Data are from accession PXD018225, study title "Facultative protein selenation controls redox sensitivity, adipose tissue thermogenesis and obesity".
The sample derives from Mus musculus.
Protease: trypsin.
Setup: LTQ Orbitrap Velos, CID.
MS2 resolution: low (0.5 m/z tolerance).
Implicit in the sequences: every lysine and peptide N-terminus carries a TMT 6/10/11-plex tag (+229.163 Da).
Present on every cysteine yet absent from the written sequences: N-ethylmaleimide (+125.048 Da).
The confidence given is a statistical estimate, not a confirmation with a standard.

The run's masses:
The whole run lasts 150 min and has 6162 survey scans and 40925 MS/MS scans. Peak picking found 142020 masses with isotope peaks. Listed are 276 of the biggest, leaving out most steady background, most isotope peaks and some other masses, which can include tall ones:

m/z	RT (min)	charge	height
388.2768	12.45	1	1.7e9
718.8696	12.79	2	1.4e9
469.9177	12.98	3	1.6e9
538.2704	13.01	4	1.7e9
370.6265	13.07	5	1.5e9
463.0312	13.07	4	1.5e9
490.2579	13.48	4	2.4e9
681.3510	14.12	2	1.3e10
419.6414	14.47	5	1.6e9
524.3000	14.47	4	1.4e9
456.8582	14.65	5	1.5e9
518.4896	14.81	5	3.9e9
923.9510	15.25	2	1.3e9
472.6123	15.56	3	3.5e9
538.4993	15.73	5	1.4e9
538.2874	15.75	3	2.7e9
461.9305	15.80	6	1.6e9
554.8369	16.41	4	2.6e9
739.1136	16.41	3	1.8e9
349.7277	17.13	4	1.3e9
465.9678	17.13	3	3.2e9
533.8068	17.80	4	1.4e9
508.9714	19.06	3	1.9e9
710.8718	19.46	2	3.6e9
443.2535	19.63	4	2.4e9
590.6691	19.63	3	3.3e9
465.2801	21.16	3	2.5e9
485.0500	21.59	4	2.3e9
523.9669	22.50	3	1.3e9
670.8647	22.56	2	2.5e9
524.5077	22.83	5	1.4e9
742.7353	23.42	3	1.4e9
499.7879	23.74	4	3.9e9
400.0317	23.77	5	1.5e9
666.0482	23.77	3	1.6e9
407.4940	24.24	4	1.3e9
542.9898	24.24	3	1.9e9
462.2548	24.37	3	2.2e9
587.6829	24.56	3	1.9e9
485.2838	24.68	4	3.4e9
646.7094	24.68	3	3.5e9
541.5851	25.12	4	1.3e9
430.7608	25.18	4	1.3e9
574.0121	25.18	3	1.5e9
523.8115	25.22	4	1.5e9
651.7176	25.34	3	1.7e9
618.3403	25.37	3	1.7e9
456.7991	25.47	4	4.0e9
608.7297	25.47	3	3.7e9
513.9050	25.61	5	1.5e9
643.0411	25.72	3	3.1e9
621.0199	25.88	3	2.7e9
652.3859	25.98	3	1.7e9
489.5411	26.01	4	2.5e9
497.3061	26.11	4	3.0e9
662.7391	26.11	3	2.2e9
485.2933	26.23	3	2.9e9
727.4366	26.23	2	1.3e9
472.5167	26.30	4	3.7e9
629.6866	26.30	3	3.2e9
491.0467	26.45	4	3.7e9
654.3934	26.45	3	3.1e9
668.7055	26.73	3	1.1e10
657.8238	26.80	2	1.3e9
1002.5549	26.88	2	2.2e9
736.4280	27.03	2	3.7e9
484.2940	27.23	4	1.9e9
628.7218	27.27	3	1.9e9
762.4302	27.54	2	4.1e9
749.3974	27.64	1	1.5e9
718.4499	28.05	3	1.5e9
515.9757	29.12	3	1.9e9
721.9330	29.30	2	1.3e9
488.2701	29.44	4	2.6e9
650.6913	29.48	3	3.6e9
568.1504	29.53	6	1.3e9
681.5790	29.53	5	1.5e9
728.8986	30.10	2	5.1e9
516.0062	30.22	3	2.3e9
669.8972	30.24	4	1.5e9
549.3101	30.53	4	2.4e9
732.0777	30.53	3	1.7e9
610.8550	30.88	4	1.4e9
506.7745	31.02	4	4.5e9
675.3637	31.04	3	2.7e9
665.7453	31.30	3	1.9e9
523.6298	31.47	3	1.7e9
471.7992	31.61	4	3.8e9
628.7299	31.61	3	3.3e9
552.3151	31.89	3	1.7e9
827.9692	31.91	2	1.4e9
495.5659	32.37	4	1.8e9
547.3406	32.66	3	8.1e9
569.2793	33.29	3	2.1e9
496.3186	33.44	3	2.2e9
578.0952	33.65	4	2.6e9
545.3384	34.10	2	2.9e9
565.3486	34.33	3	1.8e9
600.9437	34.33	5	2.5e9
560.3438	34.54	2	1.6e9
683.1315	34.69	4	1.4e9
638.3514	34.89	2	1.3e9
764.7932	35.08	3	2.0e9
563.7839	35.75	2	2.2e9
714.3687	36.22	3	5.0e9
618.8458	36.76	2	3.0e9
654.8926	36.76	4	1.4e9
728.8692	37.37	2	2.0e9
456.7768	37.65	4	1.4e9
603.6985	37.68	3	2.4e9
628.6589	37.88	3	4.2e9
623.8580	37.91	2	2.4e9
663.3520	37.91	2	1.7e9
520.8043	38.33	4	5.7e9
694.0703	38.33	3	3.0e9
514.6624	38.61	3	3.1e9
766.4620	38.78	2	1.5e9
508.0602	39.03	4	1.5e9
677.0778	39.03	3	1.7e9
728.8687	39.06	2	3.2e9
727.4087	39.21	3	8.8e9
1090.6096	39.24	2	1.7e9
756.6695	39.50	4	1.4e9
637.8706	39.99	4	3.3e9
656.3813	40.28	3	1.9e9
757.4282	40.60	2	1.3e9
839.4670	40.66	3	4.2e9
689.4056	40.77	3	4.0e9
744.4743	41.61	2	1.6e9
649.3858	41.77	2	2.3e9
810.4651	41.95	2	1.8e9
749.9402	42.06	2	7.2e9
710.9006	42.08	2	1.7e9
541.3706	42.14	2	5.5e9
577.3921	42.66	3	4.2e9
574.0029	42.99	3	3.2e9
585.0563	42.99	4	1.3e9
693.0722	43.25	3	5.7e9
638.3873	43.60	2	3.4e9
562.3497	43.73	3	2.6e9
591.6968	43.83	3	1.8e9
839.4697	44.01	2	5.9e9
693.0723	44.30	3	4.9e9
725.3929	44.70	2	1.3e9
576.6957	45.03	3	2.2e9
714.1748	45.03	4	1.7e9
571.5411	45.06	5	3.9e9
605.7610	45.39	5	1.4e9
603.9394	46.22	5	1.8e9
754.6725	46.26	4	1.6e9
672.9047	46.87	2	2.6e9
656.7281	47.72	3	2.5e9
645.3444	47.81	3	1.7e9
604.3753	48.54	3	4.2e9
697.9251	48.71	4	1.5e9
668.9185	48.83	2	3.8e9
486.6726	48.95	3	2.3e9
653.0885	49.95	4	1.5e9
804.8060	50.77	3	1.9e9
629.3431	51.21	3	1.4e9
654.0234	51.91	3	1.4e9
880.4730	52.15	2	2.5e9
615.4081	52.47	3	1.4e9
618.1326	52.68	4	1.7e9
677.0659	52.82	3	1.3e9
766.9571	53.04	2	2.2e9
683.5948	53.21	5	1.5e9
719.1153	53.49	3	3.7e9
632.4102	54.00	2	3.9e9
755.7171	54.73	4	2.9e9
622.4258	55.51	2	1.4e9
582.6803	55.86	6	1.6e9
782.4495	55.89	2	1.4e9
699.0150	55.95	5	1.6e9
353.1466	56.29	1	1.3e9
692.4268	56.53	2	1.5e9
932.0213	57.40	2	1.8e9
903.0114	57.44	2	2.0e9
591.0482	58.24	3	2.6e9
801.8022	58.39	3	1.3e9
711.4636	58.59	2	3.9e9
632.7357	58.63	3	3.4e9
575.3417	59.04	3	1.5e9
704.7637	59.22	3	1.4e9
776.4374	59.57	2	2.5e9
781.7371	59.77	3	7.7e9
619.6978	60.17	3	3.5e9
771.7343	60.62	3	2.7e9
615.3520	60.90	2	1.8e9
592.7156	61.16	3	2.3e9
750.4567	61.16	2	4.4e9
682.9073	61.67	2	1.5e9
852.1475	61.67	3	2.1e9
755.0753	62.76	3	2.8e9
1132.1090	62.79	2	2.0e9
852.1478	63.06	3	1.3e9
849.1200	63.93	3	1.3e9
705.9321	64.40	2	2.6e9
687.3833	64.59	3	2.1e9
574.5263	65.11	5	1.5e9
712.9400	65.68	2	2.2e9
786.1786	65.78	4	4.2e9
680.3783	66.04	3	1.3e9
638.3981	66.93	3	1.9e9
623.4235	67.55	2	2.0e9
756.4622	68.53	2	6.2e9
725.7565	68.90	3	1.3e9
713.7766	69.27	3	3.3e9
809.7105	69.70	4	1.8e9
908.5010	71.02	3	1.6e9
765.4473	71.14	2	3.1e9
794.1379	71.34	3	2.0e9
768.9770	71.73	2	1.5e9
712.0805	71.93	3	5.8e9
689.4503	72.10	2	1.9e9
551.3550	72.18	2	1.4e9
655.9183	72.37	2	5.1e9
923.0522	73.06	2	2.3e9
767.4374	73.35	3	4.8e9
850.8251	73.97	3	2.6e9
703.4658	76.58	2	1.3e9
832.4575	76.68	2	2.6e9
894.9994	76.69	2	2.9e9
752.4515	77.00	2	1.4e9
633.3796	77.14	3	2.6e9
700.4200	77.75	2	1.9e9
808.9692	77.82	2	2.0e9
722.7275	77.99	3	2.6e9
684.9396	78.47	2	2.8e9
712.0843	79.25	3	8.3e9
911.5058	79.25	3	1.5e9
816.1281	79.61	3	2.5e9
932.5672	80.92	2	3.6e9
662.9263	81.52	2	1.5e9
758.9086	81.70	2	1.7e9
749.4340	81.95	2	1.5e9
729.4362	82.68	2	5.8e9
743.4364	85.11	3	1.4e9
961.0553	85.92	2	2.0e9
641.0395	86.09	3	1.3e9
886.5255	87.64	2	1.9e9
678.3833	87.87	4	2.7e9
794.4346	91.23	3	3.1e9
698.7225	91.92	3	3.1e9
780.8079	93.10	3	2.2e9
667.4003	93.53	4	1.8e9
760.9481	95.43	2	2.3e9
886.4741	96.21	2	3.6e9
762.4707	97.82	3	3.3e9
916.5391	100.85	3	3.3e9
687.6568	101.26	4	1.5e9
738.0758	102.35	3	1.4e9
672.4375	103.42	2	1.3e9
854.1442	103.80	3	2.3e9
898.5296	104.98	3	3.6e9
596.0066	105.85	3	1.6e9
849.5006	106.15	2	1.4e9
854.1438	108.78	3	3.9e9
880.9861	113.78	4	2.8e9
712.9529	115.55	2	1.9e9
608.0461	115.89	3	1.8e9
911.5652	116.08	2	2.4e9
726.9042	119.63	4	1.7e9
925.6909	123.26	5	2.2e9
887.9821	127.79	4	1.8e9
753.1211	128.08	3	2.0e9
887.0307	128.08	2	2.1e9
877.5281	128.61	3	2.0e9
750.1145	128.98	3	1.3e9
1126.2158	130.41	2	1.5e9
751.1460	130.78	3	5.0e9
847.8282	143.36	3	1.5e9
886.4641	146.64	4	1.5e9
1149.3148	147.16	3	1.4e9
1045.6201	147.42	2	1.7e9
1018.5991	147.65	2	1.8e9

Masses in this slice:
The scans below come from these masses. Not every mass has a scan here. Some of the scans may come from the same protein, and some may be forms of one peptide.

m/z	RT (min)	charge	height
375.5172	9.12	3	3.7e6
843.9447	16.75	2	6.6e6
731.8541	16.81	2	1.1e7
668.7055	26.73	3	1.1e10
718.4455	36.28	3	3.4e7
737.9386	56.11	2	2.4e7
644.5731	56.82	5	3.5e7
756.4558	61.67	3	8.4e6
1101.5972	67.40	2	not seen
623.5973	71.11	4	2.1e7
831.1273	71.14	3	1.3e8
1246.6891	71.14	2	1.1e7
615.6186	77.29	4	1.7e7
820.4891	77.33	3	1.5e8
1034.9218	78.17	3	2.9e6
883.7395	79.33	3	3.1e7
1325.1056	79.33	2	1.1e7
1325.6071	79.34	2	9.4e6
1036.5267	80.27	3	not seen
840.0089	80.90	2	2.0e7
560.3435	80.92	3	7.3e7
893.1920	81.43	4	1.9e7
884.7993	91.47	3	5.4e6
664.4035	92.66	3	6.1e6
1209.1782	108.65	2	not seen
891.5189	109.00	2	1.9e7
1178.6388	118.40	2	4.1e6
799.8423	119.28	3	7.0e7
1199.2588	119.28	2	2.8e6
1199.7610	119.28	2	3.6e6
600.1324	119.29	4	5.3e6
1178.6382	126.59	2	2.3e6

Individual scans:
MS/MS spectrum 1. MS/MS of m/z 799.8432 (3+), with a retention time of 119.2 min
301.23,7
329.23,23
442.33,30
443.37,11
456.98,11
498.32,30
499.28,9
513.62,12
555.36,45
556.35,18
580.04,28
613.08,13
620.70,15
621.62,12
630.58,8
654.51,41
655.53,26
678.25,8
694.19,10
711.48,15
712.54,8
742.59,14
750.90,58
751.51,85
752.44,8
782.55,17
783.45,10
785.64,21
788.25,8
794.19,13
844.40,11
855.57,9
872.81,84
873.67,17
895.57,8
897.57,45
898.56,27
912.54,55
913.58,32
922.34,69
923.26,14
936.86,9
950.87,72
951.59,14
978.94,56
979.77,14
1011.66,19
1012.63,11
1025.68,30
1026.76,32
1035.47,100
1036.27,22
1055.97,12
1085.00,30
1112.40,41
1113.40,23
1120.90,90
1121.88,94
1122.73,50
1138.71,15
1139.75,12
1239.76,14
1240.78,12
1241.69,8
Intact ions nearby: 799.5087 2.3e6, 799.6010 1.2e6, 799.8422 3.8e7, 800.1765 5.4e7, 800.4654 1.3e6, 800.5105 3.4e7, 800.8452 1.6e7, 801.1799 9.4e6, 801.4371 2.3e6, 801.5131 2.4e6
Fragment assignments: y4 (498.32), y5 (855.57), y6 (912.54), y7 (1025.68), y7++ (513.62), y8 (1138.71), y9 (1239.76), y9++ (620.70), y10++ (694.19), y11++ (750.90), y13++ (844.40), y14++ (872.81), y15++ (922.34), y16++ (978.94), y17++ (1035.47), b1 (329.23), b2 (442.33), b3 (555.36), b4 (654.51), b5 (711.48), b6 (782.55), b7 (897.57), b8 (1011.66), b9++ (580.04), b10++ (630.58), b14++ (950.87), b16++ (1055.97), b17++ (1112.40), y6-NH3 (895.57), a1 (301.23), y6++ or y10-H2O+++ (456.98), prec-H2O+++ (794.19), b2 isotope (443.37), y4 isotope (499.28), b3 isotope (556.35), b5 isotope (712.54), b6 isotope (783.45), b7 isotope (898.56), y6 isotope (913.58), b8 isotope (1012.63), y8 isotope (1139.75), y9 isotope (1240.78)
Best hit: VLLVGADNFTLLGKPLLR (prob. 0.99)
Protein: Large ribosomal subunit protein bL21m (Mrpl21, Q9D1N9)

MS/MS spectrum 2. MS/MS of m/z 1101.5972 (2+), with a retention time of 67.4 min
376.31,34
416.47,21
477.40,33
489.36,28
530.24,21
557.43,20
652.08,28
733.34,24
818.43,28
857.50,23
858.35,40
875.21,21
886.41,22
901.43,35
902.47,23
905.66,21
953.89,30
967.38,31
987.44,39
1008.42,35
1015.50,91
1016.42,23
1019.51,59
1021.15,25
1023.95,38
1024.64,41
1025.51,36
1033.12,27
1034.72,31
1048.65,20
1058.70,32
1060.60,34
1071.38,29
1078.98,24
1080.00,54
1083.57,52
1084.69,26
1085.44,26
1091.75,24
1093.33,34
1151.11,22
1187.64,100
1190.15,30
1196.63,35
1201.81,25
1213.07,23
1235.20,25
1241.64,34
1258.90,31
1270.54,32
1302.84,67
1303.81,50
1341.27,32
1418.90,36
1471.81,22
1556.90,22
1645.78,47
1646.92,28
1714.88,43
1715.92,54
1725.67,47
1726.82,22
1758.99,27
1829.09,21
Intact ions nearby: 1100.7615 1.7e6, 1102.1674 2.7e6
Fragment assignments: y1 (376.31), y2 (477.40), y5 (818.43), y6 (905.66), y9 (1187.64), y12 (1645.78), y13 (1758.99), b3 (557.43), b5 (886.41), b6 (1015.50), b6 isotope (1016.42), y12 isotope (1646.92)
Best hit: DVITCEPQGSLIDTK (prob. 0.99)
Protein: Mediator of RNA polymerase II transcription subunit 12 (Med12, A2AGH6)

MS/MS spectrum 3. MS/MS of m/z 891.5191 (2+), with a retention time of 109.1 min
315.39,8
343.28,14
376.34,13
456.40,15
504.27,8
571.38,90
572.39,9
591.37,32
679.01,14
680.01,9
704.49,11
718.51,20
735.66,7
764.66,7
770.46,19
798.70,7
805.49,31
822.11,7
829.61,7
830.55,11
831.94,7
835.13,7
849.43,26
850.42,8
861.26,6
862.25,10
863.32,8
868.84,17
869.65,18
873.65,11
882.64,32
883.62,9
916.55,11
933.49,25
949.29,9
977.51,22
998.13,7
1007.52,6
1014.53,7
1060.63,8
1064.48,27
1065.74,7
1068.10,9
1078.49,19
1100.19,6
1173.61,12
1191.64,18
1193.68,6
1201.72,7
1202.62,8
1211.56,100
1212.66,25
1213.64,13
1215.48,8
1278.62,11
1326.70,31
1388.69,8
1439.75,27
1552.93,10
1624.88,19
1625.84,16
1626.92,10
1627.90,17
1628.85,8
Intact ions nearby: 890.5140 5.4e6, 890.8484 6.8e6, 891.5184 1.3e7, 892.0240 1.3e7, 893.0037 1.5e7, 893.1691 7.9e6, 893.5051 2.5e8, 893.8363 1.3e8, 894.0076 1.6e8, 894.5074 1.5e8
Fragment assignments: y1 (376.34), y2 (504.27), y3 (591.37), y4 (704.49), y5 (805.49), y6 (933.49), y7 (1064.48), y8 (1211.56), y9 (1326.70), y10 (1439.75), b1 (343.28), b2 (456.40), b3 (571.38), b4 (718.51), b5 (849.43), b6 (977.51), b7 (1078.49), b8 (1191.64), b9 (1278.62), y6-NH3 (916.55), y8-H2O (1193.68), b7-H2O (1060.63), b8-H2O (1173.61), b10-H2O (1388.69), a1 (315.39), prec-H2O++ (882.64), b3 isotope (572.39), b5 isotope (850.42), y8 isotope (1212.66)
Best hit: LLDFMQTLSQK (prob. 0.99)
Protein: Interferon-induced very large GTPase 1 (Gvin1, Q80SU7)

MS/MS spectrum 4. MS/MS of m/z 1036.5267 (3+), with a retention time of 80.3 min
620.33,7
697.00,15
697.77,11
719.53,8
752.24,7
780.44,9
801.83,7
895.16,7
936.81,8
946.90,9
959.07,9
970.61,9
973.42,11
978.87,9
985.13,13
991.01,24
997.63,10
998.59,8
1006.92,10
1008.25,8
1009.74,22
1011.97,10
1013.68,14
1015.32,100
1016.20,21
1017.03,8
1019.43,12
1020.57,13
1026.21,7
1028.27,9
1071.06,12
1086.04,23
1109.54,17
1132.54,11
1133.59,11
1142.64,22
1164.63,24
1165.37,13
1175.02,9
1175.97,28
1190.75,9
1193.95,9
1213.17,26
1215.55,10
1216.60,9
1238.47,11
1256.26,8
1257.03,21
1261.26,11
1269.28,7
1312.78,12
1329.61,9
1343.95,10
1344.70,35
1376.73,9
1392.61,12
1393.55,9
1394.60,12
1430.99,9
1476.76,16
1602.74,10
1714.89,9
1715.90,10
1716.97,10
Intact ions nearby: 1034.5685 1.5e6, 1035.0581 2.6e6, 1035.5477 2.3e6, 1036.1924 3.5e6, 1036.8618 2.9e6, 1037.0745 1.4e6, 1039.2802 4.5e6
Fragment assignments: y6 (780.44), y7 (895.16), y11 (1392.61), y11++ (697.00), y20++ (1175.02), b7 (973.42), b9 (1215.55), b12++ (752.24), b13++ (801.83), b14 (1714.89), b22++ (1343.95), b9 isotope (1216.60), y11 isotope (1393.55), b14 isotope (1715.90)
Best hit: IFPGDTILETGEVIPPM[Oxidation]RDFPDQHH picked at isotope +1 (prob. 0.40); IFPGDTILETGEVIP[Oxidation]PMRDFPDQHH picked at isotope +1 (prob. 0.10); IFPGDTILETGEVIPP[Oxidation]MRDFPDQHH picked at isotope +1 (prob. 0.10)
Protein: NADH dehydrogenase [ubiquinone] 1 beta subcomplex subunit 6 (Ndufb6, Q3UIU2), if the peptide is right

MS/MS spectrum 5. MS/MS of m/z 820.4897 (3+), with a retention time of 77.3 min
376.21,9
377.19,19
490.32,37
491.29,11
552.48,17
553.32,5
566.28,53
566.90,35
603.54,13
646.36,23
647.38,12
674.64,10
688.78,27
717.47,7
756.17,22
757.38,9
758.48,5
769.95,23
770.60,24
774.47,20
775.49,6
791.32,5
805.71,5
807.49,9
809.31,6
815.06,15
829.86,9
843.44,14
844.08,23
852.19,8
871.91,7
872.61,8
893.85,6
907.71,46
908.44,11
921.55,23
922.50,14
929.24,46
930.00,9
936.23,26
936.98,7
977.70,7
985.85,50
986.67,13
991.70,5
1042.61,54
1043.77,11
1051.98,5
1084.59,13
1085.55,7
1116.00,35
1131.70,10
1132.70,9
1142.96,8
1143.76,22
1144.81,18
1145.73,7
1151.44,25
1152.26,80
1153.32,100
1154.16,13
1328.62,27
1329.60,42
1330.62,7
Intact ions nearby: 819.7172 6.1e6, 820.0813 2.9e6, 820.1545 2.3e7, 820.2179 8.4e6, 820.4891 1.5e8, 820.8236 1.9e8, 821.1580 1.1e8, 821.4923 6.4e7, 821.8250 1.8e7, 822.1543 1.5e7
Fragment assignments: y1 (376.21), y4 (646.36), y6 (921.55), y7 (1084.59), y9 (1328.62), y11++ (871.91), y12++ (929.24), b1 (377.19), b3 (603.54), b4 (717.47), b6 (1131.70), b6++ (566.28), b8++ (688.78), b9++ (769.95), b11++ (907.71), b12++ (936.23), y2 or b2 (490.32), y5 or b5 (774.47), y10++ or b10++ (843.44), y13++ or b13++ (985.85), b14++ or y14++ (1042.61), y4 isotope (647.38), y6 isotope (922.50), y7 isotope (1085.55), b6 isotope (1132.70)
Best hit: FLINGKPFYFQGVNK (prob. 0.99)
Protein: Beta-glucuronidase (Gusb, P12265)

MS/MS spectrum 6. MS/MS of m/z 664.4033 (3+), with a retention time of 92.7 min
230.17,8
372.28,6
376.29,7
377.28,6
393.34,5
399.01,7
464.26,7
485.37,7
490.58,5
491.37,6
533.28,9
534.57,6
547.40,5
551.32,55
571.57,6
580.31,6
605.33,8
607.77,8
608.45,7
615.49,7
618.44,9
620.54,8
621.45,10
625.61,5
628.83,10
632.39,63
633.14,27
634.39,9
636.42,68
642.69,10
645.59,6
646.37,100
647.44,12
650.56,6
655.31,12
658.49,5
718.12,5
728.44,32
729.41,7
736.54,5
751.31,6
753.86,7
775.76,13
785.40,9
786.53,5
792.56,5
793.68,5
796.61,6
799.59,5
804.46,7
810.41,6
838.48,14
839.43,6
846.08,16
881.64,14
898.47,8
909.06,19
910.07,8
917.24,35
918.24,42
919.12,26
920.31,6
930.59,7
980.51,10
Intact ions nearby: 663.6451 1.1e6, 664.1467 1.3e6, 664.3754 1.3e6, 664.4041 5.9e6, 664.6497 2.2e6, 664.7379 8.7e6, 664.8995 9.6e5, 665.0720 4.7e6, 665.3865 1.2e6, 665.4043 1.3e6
Fragment assignments: y3 (645.59), y4 (792.56), y6 (980.51), y7++ (547.40), y9++ (632.39), y11++ (753.86), y12++ (810.41), y13++ (846.08), b2 (372.28), b3 (485.37), b5 (728.44), b6 (785.40), b7 (898.47), b13++ (909.06), b5 isotope (729.41), b6 isotope (786.53)
Best hit: AAIQDGLLGMFLKR (prob. 0.99)
Protein: ER membrane protein complex subunit 1 (Emc1, Q8C7X2)

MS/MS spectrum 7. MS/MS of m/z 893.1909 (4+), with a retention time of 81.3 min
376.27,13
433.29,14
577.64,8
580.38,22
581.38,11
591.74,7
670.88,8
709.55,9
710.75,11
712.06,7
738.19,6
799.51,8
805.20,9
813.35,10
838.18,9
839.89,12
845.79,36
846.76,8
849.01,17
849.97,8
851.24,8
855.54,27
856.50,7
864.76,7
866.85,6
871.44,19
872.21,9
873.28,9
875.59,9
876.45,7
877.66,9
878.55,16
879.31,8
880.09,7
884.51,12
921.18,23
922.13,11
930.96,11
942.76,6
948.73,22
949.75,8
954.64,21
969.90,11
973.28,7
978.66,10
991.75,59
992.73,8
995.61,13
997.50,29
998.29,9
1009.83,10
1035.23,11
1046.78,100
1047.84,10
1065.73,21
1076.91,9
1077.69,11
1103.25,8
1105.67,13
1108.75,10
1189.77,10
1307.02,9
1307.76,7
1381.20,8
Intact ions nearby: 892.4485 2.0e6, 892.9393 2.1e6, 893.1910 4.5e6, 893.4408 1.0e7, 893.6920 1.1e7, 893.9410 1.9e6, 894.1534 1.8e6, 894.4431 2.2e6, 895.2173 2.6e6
Fragment assignments: y1 (376.27), y2 (433.29), y3 (580.38), y4 (709.55), y18++ (1108.75), b6 (877.66), b7 (991.75), b16++ (978.66), b22++ (1307.02), b7 isotope (992.73)
Best hit: ETFGVNNTVYGIDAMNPSSRDDFTEFGK (prob. 0.90)
Protein: Eukaryotic translation initiation factor 3 subunit J-A (Eif3j1, Q3UGC7) (or a close relative)

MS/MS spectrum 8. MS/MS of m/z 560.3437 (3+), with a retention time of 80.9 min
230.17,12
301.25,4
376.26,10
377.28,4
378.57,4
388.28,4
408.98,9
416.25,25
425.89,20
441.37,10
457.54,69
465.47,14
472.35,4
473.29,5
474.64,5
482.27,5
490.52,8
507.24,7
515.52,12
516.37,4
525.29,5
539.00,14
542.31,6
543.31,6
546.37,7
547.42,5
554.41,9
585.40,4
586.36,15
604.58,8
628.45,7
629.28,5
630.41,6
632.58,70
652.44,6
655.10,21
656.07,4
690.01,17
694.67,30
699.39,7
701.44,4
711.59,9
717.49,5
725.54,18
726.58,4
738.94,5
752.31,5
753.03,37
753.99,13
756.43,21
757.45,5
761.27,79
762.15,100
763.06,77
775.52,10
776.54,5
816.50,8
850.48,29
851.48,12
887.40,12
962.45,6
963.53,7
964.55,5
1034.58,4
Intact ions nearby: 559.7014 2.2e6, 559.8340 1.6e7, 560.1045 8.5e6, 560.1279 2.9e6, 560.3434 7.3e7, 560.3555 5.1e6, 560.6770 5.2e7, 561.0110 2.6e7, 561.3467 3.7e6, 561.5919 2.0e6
Fragment assignments: y9++ (632.58), y10++ (690.01), b1 (301.25), b2 (416.25), b3 (473.29), b4 (586.36), b5 (699.39), b6 (756.43), b7 (887.40), b8 (1034.58), b10++ (753.03), y3-NH3 (628.45), y4-NH3 (775.52), a2 (388.28), prec-H2O+++ (554.41), b6 isotope (757.45), y4-NH3 isotope (776.54)
Best hit: ADGLLGMFLKR (prob. 0.99)
Protein: a variant or close relative of ER membrane protein complex subunit 1 (Emc1, Q8C7X2)

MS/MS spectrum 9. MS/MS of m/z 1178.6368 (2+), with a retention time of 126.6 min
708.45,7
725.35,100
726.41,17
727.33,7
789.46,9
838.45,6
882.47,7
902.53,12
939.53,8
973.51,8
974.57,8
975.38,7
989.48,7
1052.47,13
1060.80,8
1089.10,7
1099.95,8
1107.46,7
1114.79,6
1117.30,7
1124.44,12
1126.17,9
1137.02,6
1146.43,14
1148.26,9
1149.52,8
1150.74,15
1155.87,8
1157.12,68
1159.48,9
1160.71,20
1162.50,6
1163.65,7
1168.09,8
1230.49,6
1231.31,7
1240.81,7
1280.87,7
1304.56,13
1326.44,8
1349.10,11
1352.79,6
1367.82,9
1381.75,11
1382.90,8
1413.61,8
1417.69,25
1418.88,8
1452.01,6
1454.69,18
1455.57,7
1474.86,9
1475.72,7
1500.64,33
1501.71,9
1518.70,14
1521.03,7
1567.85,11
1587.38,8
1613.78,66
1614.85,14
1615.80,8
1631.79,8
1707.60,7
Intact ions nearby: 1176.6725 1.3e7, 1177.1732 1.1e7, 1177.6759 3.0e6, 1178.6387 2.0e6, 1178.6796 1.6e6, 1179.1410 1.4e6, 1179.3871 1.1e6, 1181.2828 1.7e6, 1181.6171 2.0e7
Fragment assignments: y6 (725.35), y7 (838.45), y8 (939.53), y9 (1052.47), y11 (1367.82), y12 (1454.69), y13 (1567.85), b5 (789.46), b6 (902.53), b7 (989.48), b9 (1304.56), b10 (1417.69), b11 (1518.70), b12 (1631.79), y6-NH3 (708.45), y10-H2O (1163.65), b11-H2O (1500.64), b12-H2O (1613.78), y6 isotope (726.41), b10 isotope (1418.88), y12 isotope (1455.57), b11-H2O isotope (1501.71), b12-H2O isotope (1614.85)
Best hit: DLTTELSWELTIPPEVQR (prob. 0.90)
Protein: ER membrane protein complex subunit 1 (Emc1, Q8C7X2)

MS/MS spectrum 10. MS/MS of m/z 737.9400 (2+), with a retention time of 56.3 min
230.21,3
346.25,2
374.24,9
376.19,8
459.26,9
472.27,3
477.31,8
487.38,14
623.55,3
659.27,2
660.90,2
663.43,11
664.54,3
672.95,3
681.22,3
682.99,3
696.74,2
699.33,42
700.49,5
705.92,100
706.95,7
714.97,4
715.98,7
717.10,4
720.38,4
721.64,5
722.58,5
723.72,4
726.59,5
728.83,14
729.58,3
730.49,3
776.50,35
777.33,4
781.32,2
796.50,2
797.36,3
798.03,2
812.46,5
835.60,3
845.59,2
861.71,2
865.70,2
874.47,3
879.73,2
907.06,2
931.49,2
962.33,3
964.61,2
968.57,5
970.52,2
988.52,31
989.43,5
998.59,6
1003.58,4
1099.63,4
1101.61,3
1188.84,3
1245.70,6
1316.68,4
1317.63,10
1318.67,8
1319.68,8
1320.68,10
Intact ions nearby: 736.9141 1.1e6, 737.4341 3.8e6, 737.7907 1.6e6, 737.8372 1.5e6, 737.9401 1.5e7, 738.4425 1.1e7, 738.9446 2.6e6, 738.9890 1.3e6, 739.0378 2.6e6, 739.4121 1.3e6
Fragment assignments: y1 (376.19), y2 (477.31), y3 (663.43), y4 (776.50), y6 (988.52), y7 (1101.61), b2 (374.24), b3 (487.38), b5 (699.33), b6 (812.46), b7 (998.59), b8 (1099.63), y5-NH3 (874.47), a2 (346.25), a3 or y2-H2O (459.26), prec-H2O++ (728.83), y3 isotope (664.54), b5 isotope (700.49), y4 isotope (777.33), y6 isotope (989.43)
Best hit: GSLPDLWTK (prob. 0.65); GSIPDLWTK (prob. 0.35)
Protein: Interferon-induced very large GTPase 1 (Gvin1, Q80SU7)

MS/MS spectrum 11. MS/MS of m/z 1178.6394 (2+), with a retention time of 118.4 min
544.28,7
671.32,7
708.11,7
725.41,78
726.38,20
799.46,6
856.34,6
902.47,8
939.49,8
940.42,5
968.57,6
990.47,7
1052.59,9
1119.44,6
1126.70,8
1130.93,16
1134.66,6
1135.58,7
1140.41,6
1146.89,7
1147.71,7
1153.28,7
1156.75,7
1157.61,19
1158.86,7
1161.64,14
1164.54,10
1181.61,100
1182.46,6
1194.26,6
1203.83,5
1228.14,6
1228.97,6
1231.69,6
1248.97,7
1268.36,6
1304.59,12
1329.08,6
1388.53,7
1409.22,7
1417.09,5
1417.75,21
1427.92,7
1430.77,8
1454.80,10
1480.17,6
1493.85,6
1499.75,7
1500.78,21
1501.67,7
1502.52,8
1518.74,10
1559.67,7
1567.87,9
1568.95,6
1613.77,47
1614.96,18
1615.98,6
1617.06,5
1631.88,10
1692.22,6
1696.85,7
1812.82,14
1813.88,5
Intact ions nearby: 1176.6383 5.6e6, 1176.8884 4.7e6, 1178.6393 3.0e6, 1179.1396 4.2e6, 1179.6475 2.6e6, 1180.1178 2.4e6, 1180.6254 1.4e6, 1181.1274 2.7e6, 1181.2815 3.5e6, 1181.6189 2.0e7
The same precursor as scan 9, but 8 min earlier. Recurring here: scan 9's b10, b11, b12, y6, y8, y9, y12 and y13.
Fragment assignments: y6 (725.41), y8 (939.49), y9 (1052.59), y10 (1181.61), y12 (1454.80), y13 (1567.87), y14 (1696.85), b6 (902.47), b9 (1304.59), b10 (1417.75), b11 (1518.74), b12 (1631.88), y10-NH3 (1164.54), b8-H2O (1157.61), b11-H2O (1500.78), b12-H2O (1613.77), y6 isotope (726.38), y8 isotope (940.42), y10 isotope (1182.46), b11-H2O isotope (1501.67), y13 isotope (1568.95), b12-H2O isotope (1614.96)
Best hit: DLTTELSWELTIPPEVQR (prob. 0.90)
Protein: ER membrane protein complex subunit 1 (Emc1, Q8C7X2)

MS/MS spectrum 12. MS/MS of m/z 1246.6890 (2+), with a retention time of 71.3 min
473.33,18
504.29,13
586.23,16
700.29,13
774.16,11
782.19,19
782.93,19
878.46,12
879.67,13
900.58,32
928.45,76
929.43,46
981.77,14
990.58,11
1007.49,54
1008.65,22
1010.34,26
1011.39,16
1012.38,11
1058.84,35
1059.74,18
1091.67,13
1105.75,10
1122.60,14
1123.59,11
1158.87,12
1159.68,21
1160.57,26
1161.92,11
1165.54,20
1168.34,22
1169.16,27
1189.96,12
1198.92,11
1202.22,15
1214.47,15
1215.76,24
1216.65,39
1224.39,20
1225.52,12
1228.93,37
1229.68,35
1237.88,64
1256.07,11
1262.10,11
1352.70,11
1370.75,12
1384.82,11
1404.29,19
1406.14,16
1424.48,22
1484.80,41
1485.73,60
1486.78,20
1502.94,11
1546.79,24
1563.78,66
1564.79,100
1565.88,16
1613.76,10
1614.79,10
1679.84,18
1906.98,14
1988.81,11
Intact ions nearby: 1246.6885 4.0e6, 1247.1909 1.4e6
Fragment assignments: y2 (504.29), y5 (878.46), y6 (1007.49), y7 (1122.60), y11 (1563.78), y15++ (1010.34), b2 (473.33), b3 (586.23), b4 (700.29), b6 (928.45), b11 (1484.80), b12 (1613.76), b16++ (1058.84), y6-NH3 (990.58), y11-NH3 (1546.79), b10-NH3 (1352.70), a6 (900.58), b6 isotope (929.43), y6 isotope (1008.65), y7 isotope (1123.59), b12 isotope (1614.79)
Best hit: NEINIDTLARDEFNLQK picked at isotope +1 (prob. 0.98)
Protein: ER membrane protein complex subunit 1 (Emc1, Q8C7X2)

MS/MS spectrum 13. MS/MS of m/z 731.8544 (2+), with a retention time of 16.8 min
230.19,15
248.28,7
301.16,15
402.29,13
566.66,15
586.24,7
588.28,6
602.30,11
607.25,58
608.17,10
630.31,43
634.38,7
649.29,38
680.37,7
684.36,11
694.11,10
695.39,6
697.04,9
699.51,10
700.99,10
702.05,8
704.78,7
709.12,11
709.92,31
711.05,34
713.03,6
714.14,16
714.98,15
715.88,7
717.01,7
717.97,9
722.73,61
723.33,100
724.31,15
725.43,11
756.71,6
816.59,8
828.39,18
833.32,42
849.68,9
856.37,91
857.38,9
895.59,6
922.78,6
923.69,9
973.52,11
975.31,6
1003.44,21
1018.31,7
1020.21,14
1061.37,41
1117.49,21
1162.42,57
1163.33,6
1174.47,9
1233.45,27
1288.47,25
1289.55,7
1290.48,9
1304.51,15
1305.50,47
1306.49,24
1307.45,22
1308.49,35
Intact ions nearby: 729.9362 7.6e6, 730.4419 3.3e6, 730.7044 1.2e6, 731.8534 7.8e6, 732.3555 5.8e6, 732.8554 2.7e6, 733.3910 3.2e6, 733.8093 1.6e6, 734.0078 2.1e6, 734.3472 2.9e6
Fragment assignments: y5 (607.25), y7 (833.32), y8 (1061.37), y9 (1162.42), b1 (301.16), b2 (402.29), b3 (630.31), b5 (856.37), b6 (1003.44), b7 (1117.49), b8 (1174.47), b9 (1288.47), a3 (602.30), a5 (828.39), prec-H2O++ (722.73), y5 isotope (608.17), b5 isotope (857.38), y9 isotope (1163.33), b9 isotope (1289.55)
Best hit: ATCPEFNGNR (prob. 0.99)
Protein: Interferon-induced very large GTPase 1 (Gvin1, Q80SU7)

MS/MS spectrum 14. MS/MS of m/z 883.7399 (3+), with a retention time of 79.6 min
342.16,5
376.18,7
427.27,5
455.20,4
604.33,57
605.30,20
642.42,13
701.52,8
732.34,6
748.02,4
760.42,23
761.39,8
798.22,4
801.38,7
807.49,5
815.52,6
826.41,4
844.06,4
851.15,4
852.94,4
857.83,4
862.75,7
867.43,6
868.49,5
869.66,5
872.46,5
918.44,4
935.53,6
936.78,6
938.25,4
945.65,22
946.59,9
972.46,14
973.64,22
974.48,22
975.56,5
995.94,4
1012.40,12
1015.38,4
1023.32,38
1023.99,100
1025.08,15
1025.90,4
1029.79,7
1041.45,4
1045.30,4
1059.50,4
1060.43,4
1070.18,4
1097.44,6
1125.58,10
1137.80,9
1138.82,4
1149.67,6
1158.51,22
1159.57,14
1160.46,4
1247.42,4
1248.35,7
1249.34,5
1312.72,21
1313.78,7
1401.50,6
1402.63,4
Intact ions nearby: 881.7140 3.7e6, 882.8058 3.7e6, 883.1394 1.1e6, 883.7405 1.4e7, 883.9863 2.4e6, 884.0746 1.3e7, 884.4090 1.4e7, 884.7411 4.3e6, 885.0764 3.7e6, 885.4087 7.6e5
Fragment assignments: y1 (376.18), y2 (604.33), y4 (760.42), b6 (972.46), b7 (1059.50), b8 (1158.51), b13++ (945.65), b14++ (973.64), b15++ (1023.32), b16++ (1137.80), b7-H2O (1041.45), y2 isotope (605.30), y4 isotope (761.39), b8 isotope (1159.57)
Best hit: TYADYESVNECMEGVCK (prob. 0.99)
Protein: Enhancer of rudimentary homolog (Erh, P84089)

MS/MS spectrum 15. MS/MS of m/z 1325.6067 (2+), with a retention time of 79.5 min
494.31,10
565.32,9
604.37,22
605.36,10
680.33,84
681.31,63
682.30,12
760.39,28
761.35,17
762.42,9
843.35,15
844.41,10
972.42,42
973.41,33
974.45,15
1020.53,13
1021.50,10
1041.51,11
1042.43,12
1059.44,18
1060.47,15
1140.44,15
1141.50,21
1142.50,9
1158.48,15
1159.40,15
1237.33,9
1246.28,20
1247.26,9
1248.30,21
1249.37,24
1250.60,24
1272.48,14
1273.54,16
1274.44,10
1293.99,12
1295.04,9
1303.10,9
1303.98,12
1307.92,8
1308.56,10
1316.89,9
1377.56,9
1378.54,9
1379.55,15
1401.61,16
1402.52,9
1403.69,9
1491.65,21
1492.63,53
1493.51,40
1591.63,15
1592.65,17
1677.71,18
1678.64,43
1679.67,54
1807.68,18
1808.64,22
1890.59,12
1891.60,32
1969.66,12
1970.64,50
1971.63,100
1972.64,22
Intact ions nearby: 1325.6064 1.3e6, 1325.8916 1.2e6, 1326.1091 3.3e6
Fragment assignments: y2 (604.37), y4 (760.39), y6 (1020.53), y8 (1377.56), y9 (1491.65), y11 (1677.71), b2 (494.31), b3 (565.32), b4 (680.33), b5 (843.35), b6 (972.42), b7 (1059.44), b8 (1158.48), b9 (1272.48), b10 (1401.61), b7-H2O (1041.51), b8-H2O (1140.44), y2 isotope (605.36), y4 isotope (761.35), b5 isotope (844.41), b6 isotope (973.41), y6 isotope (1021.50), b7 isotope (1060.47), y8 isotope (1378.54), b10 isotope (1402.52)
Best hit: TYADYESVNECMEGVCK picked at isotope +1 (prob. 0.65); TYADYESVN[Deamidated]ECMEGVCK (prob. 0.35)
Protein: Enhancer of rudimentary homolog (Erh, P84089)

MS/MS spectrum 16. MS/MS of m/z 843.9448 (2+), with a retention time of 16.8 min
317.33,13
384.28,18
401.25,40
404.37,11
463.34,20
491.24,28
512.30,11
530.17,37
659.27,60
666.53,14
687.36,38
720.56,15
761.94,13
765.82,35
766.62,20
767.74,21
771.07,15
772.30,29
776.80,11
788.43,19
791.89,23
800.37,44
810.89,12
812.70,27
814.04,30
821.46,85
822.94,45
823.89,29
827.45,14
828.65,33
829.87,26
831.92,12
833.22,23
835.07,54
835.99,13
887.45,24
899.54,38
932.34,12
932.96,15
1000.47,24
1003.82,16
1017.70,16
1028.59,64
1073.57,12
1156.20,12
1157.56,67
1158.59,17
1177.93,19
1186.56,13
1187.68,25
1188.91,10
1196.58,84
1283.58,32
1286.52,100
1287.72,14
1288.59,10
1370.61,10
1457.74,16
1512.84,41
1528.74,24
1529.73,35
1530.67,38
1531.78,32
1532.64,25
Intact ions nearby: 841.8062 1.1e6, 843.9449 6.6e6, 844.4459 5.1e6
Fragment assignments: y3 (401.25), y4 (530.17), y5 (659.27), y6 (788.43), y7 (887.45), y8 (1000.47), y10 (1196.58), y11 (1283.58), y12 (1370.61), b3 (491.24), b5 (687.36), b6 (800.37), b7 (899.54), b8 (1028.59), b9 (1157.56), b10 (1286.52), b12 (1512.84), y4-H2O (512.30), a3 (463.34), prec-H2O++ (835.07), b9 isotope (1158.59), b10 isotope (1287.72)
Best hit: SSSPVLVEEEPER (prob. 0.99)
Protein: Phosphatase and actin regulator 4 (Phactr4, Q501J7)

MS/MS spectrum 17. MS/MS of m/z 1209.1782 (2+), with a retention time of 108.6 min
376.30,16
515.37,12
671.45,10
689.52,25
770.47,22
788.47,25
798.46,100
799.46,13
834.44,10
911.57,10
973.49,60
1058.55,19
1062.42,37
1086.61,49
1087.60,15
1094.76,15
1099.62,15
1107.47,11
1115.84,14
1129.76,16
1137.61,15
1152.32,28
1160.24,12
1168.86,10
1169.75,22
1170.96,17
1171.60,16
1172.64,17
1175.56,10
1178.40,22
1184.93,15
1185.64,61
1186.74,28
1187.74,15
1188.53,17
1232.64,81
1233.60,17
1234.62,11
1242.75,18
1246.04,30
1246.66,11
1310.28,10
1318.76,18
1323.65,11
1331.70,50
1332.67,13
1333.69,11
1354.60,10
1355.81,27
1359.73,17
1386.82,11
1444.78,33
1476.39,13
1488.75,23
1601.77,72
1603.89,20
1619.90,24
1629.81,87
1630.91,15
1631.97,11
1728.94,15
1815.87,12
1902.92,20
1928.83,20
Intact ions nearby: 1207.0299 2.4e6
Fragment assignments: y1 (376.30), y5 (834.44), y6 (1062.42), y7 (1175.56), y8 (1232.64), y9 (1331.70), y10 (1444.78), y12 (1629.81), y13 (1728.94), y14 (1815.87), y15 (1902.92), b3 (515.37), b5 (689.52), b6 (788.47), b8 (973.49), b9 (1086.61), b10 (1185.64), b11 (1242.75), b12 (1355.81), b16 (1928.83), b5-H2O (671.45), b6-H2O (770.47), b9 isotope (1087.60), b10 isotope (1186.74), y8 isotope (1233.60), y9 isotope (1332.67), y12 isotope (1630.91)
Best hit: LTASSVGQIVGLCSEEIK (prob. 0.99)
Protein: Coiled-coil domain-containing protein 93 (Ccdc93, Q7TQK5)

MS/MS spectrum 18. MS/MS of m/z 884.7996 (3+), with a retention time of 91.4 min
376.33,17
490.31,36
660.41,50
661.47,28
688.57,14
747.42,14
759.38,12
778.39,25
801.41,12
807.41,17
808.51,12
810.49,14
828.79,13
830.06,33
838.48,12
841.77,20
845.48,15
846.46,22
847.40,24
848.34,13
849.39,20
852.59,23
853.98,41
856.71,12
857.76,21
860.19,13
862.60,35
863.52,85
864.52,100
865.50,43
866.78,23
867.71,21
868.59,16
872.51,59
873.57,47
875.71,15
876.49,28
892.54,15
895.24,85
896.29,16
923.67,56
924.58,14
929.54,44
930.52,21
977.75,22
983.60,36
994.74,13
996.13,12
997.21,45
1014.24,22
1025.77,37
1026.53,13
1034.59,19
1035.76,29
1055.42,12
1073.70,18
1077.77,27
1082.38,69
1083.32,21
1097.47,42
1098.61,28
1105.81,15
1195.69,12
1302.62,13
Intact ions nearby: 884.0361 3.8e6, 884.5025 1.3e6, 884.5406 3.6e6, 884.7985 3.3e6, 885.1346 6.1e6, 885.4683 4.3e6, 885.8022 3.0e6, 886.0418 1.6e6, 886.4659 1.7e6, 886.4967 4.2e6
Fragment assignments: y1 (376.33), y2 (490.31), y4 (660.41), y5 (807.41), y6 (864.52), y8 (1034.59), y13++ (778.39), y15++ (862.60), b6 (759.38), b7 (872.51), b8 (929.54), b10 (1097.47), b16++ (838.48), b17++ (895.24), b18++ (923.67), b19++ (997.21), b20++ (1025.77), b21++ (1082.38), y6-H2O (846.46), y4 isotope (661.47), y6 isotope (865.50), b8 isotope (930.52)
Best hit: GIGMGNLGPAGM[Oxidation]GMEGIGFGINK (prob. 0.60); GIGMGNLGPAGMGM[Oxidation]EGIGFGINK (prob. 0.35)
Protein: Heterogeneous nuclear ribonucleoprotein M (Hnrnpm, Q9D0E1)

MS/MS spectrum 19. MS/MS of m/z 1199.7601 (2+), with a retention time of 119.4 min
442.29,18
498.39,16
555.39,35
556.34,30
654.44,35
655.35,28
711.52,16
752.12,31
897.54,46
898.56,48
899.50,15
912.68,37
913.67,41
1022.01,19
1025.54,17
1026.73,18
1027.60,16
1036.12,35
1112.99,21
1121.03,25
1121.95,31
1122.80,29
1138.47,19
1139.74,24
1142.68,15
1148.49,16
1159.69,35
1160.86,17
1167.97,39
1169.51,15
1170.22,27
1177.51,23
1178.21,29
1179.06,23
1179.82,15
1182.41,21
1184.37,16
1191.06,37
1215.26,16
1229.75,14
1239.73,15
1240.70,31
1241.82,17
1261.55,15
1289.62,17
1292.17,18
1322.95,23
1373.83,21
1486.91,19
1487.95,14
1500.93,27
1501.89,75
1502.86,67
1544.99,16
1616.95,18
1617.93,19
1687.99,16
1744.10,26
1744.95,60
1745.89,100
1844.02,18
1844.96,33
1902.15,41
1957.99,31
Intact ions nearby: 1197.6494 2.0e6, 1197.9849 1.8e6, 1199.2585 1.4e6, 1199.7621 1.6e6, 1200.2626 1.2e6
Compared with scan 1, the neutral mass is about 1.00 Da heavier. Shared peaks include that scan's b3, b4, b5, b7, y4, y6, y7 and y9.
Fragment assignments: y4 (498.39), y6 (912.68), y7 (1025.54), y9 (1239.73), y11 (1501.89), y12 (1616.95), y13 (1687.99), y14 (1744.95), y15 (1844.02), y17++ (1036.12), b2 (442.29), b3 (555.39), b4 (654.44), b5 (711.52), b7 (897.54), b9 (1159.69), b11 (1373.83), b12 (1486.91), y15-H2O++ (913.67), y17-H2O++ (1026.73), b9-NH3 (1142.68), prec-H2O++ (1191.06), b9 isotope (1160.86), b12 isotope (1487.95), y11 isotope (1502.86), y12 isotope (1617.93)
Best hit: VLLVGADN[Deamidated]FTLLGKPLLR (prob. 0.90)
Protein: Large ribosomal subunit protein bL21m (Mrpl21, Q9D1N9)

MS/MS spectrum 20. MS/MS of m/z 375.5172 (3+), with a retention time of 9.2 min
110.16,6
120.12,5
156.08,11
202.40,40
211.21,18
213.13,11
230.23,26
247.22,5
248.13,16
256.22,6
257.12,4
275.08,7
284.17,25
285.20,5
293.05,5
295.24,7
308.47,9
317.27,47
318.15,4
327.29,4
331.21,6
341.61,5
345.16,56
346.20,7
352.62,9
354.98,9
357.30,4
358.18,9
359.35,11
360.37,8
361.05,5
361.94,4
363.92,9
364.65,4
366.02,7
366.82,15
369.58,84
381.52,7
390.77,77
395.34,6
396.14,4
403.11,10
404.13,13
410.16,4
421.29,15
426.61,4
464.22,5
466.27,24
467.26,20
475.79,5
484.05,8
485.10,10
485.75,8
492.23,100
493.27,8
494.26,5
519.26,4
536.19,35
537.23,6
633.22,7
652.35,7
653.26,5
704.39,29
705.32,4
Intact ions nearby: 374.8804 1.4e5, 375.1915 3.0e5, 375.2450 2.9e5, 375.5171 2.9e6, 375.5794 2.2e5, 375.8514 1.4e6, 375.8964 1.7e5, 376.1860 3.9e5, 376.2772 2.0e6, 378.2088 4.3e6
Fragment assignments: y1 (156.08), y2 (293.05), y3 (421.29), y3++ (211.21), y4 (536.19), y5 (633.22), y6++ (390.77), b1 (345.16), b2 (492.23), b4 (704.39), b4++ (352.62), b6++ (485.10), y2-H2O (275.08), y3-H2O (403.11), y3-NH3 (404.13), a2 (464.22), y5++ or a1 (317.27), prec-H2O+++ (369.58), imm H (110.16), imm F (120.12), b2 isotope (493.27), y4 isotope (537.23), b4 isotope (705.32)
Best hit: DFPDQHH (prob. 0.99)
Protein: NADH dehydrogenase [ubiquinone] 1 beta subcomplex subunit 6 (Ndufb6, Q3UIU2)

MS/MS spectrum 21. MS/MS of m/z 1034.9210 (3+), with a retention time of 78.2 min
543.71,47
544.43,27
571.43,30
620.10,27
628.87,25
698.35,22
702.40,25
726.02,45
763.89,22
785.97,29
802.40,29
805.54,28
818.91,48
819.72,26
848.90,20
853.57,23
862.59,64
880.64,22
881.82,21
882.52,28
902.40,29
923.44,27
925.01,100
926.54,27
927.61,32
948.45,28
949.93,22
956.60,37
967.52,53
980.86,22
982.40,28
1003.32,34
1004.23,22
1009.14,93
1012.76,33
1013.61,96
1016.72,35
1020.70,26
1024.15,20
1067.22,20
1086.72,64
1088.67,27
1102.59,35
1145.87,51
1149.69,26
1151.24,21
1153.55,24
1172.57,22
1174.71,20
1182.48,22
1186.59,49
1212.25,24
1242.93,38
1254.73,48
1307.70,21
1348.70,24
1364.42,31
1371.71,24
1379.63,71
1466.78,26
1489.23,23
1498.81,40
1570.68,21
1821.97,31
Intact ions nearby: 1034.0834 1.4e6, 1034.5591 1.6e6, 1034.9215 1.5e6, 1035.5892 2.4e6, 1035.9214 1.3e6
Fragment assignments: y5 (802.40), y8 (1153.55), y10 (1379.63), y11 (1466.78), y14++ (925.01), y16++ (1009.14), b6 (1086.72), b6++ (543.71), b8 (1254.73), b10++ (726.02), b11++ (818.91), b12++ (862.59), b17++ (1151.24), b18++ (1186.59), b19++ (1242.93), b20++ (1307.70), b21++ (1364.42), y19-H2O++ (1149.69), b12-H2O++ (853.57)
Best hit: KVTALDPAPVWSPEGYMALQNK (prob. 0.99)
Protein: Proline-rich coiled-coil 2B (Prrc2b, F8WHT3)

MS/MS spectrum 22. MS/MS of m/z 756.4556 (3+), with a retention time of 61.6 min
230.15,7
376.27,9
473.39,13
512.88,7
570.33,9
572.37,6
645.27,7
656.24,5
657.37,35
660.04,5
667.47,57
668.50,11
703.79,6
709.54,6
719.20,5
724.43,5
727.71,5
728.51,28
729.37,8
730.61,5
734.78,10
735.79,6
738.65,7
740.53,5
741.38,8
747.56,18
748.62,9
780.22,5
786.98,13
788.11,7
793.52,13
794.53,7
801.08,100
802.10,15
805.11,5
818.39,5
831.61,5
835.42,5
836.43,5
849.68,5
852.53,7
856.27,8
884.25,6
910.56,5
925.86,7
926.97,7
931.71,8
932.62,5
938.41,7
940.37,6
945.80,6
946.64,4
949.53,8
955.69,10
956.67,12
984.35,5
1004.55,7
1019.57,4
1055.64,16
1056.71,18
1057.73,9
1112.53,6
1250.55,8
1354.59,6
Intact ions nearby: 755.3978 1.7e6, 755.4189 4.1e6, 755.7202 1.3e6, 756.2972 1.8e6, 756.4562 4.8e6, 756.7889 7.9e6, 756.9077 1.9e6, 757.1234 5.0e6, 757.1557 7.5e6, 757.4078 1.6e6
Fragment assignments: y1 (376.27), y2 (473.39), y3 (570.33), y4 (667.47), y5++ (512.88), y7++ (660.04), y12++ (910.56), b6 (836.43), b7 (949.53), b8 (1112.53), b10++ (801.08), b11++ (849.68), b6-H2O (818.39), y4 isotope (668.50)
Best hit: AFTSISLYMKPPPK (prob. 0.99)
Protein: Laminin subunit alpha-4 (Lama4, P97927)

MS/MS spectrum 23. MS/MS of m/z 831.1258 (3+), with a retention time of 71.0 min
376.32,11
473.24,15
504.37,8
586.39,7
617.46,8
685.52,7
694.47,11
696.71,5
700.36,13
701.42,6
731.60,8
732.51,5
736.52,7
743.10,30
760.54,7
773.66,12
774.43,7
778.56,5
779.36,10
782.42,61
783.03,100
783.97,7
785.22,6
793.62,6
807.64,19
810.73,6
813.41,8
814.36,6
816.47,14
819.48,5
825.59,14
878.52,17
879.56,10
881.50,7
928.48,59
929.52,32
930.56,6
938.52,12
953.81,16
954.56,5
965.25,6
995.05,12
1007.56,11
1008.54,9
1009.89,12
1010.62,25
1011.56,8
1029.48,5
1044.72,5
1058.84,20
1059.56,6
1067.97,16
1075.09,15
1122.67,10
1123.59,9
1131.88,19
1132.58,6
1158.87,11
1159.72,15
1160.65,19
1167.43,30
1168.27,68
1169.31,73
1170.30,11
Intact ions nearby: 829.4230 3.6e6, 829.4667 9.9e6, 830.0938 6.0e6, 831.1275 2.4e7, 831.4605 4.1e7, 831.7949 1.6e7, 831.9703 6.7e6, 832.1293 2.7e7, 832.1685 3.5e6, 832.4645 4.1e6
Fragment assignments: y1 (376.32), y3 (617.46), y5 (878.52), y6 (1007.56), y7 (1122.67), y11++ (782.42), y14++ (953.81), y15++ (1009.89), b2 (473.24), b3 (586.39), b4 (700.36), b5 (813.41), b6 (928.48), b7 (1029.48), b10++ (685.52), b11++ (743.10), b12++ (807.64), b16++ (1058.84), y11-H2O++ (773.66), b4 isotope (701.42), y5 isotope (879.56), b6 isotope (929.52), y6 isotope (1008.54), y7 isotope (1123.59)
Best hit: NEINIDTLARDEFNLQK (prob. 0.99)
Protein: ER membrane protein complex subunit 1 (Emc1, Q8C7X2)

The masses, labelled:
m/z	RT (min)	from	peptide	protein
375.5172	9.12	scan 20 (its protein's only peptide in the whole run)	DFPDQHH	Ndufb6 (rests on one peptide)
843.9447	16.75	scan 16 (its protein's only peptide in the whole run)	SSSPVLVEEEPER	Phactr4 (rests on one peptide)
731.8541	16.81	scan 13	ATCPEFNGNR	Gvin1
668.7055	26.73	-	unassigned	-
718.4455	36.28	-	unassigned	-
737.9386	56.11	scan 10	GSLPDLWTK (I or L uncertain)	Gvin1
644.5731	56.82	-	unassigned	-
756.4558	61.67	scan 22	AFTSISLYMKPPPK	Lama4
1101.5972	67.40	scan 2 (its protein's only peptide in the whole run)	DVITCEPQGSLIDTK	Med12 (rests on one peptide)
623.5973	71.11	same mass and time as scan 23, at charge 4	NEINIDTLARDEFNLQK	Emc1
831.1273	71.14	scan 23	NEINIDTLARDEFNLQK	Emc1
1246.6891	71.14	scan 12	NEINIDTLARDEFNLQK picked at isotope +1	Emc1
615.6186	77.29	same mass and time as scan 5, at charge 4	FLINGKPFYFQGVNK	Gusb
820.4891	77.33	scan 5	FLINGKPFYFQGVNK	Gusb
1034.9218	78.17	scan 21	KVTALDPAPVWSPEGYMALQNK	Prrc2b
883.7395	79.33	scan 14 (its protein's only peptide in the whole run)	TYADYESVNECMEGVCK	Erh (rests on one peptide)
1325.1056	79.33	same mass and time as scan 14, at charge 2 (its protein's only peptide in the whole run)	TYADYESVNECMEGVCK	Erh (rests on one peptide)
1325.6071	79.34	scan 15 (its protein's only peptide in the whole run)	TYADYESVNECMEGVCK picked at isotope +1 (uncertain)	Erh (rests on one peptide)
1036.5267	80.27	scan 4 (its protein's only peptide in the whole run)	IFPGDTILETGEVIPPM[Oxidation]RDFPDQHH picked at isotope +1 (only a guess)	Ndufb6, if the peptide is right (rests on one peptide)
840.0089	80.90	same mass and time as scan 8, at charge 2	ADGLLGMFLKR	a variant or close relative of Emc1
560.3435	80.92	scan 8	ADGLLGMFLKR	a variant or close relative of Emc1
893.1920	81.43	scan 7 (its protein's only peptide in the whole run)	ETFGVNNTVYGIDAMNPSSRDDFTEFGK	Eif3j1 (or a close relative) (rests on one peptide)
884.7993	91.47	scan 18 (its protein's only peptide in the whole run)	GIGMGNLGPAGM[Oxidation]GMEGIGFGINK (site uncertain)	Hnrnpm (rests on one peptide)
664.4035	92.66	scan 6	AAIQDGLLGMFLKR	Emc1
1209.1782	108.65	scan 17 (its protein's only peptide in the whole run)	LTASSVGQIVGLCSEEIK	Ccdc93 (rests on one peptide)
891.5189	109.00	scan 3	LLDFMQTLSQK	Gvin1
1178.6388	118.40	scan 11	DLTTELSWELTIPPEVQR	Emc1
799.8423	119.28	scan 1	VLLVGADNFTLLGKPLLR	Mrpl21
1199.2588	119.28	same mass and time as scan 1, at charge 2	VLLVGADNFTLLGKPLLR	Mrpl21
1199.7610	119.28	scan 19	VLLVGADN[Deamidated]FTLLGKPLLR	Mrpl21
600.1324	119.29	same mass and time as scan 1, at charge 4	VLLVGADNFTLLGKPLLR	Mrpl21
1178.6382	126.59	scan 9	DLTTELSWELTIPPEVQR	Emc1

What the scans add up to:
- Scans 3, 10 and 13: 3 peptides of Interferon-induced very large GTPase 1 (Gvin1, Q80SU7). These scans cover residues 547-557, 2120-2129 and 2407-2415 of its 2427 residues.
- Scans 6, 8, 9, 11, 12 and 23: 4 peptides of ER membrane protein complex subunit 1 (Emc1, Q8C7X2) or of its close relatives.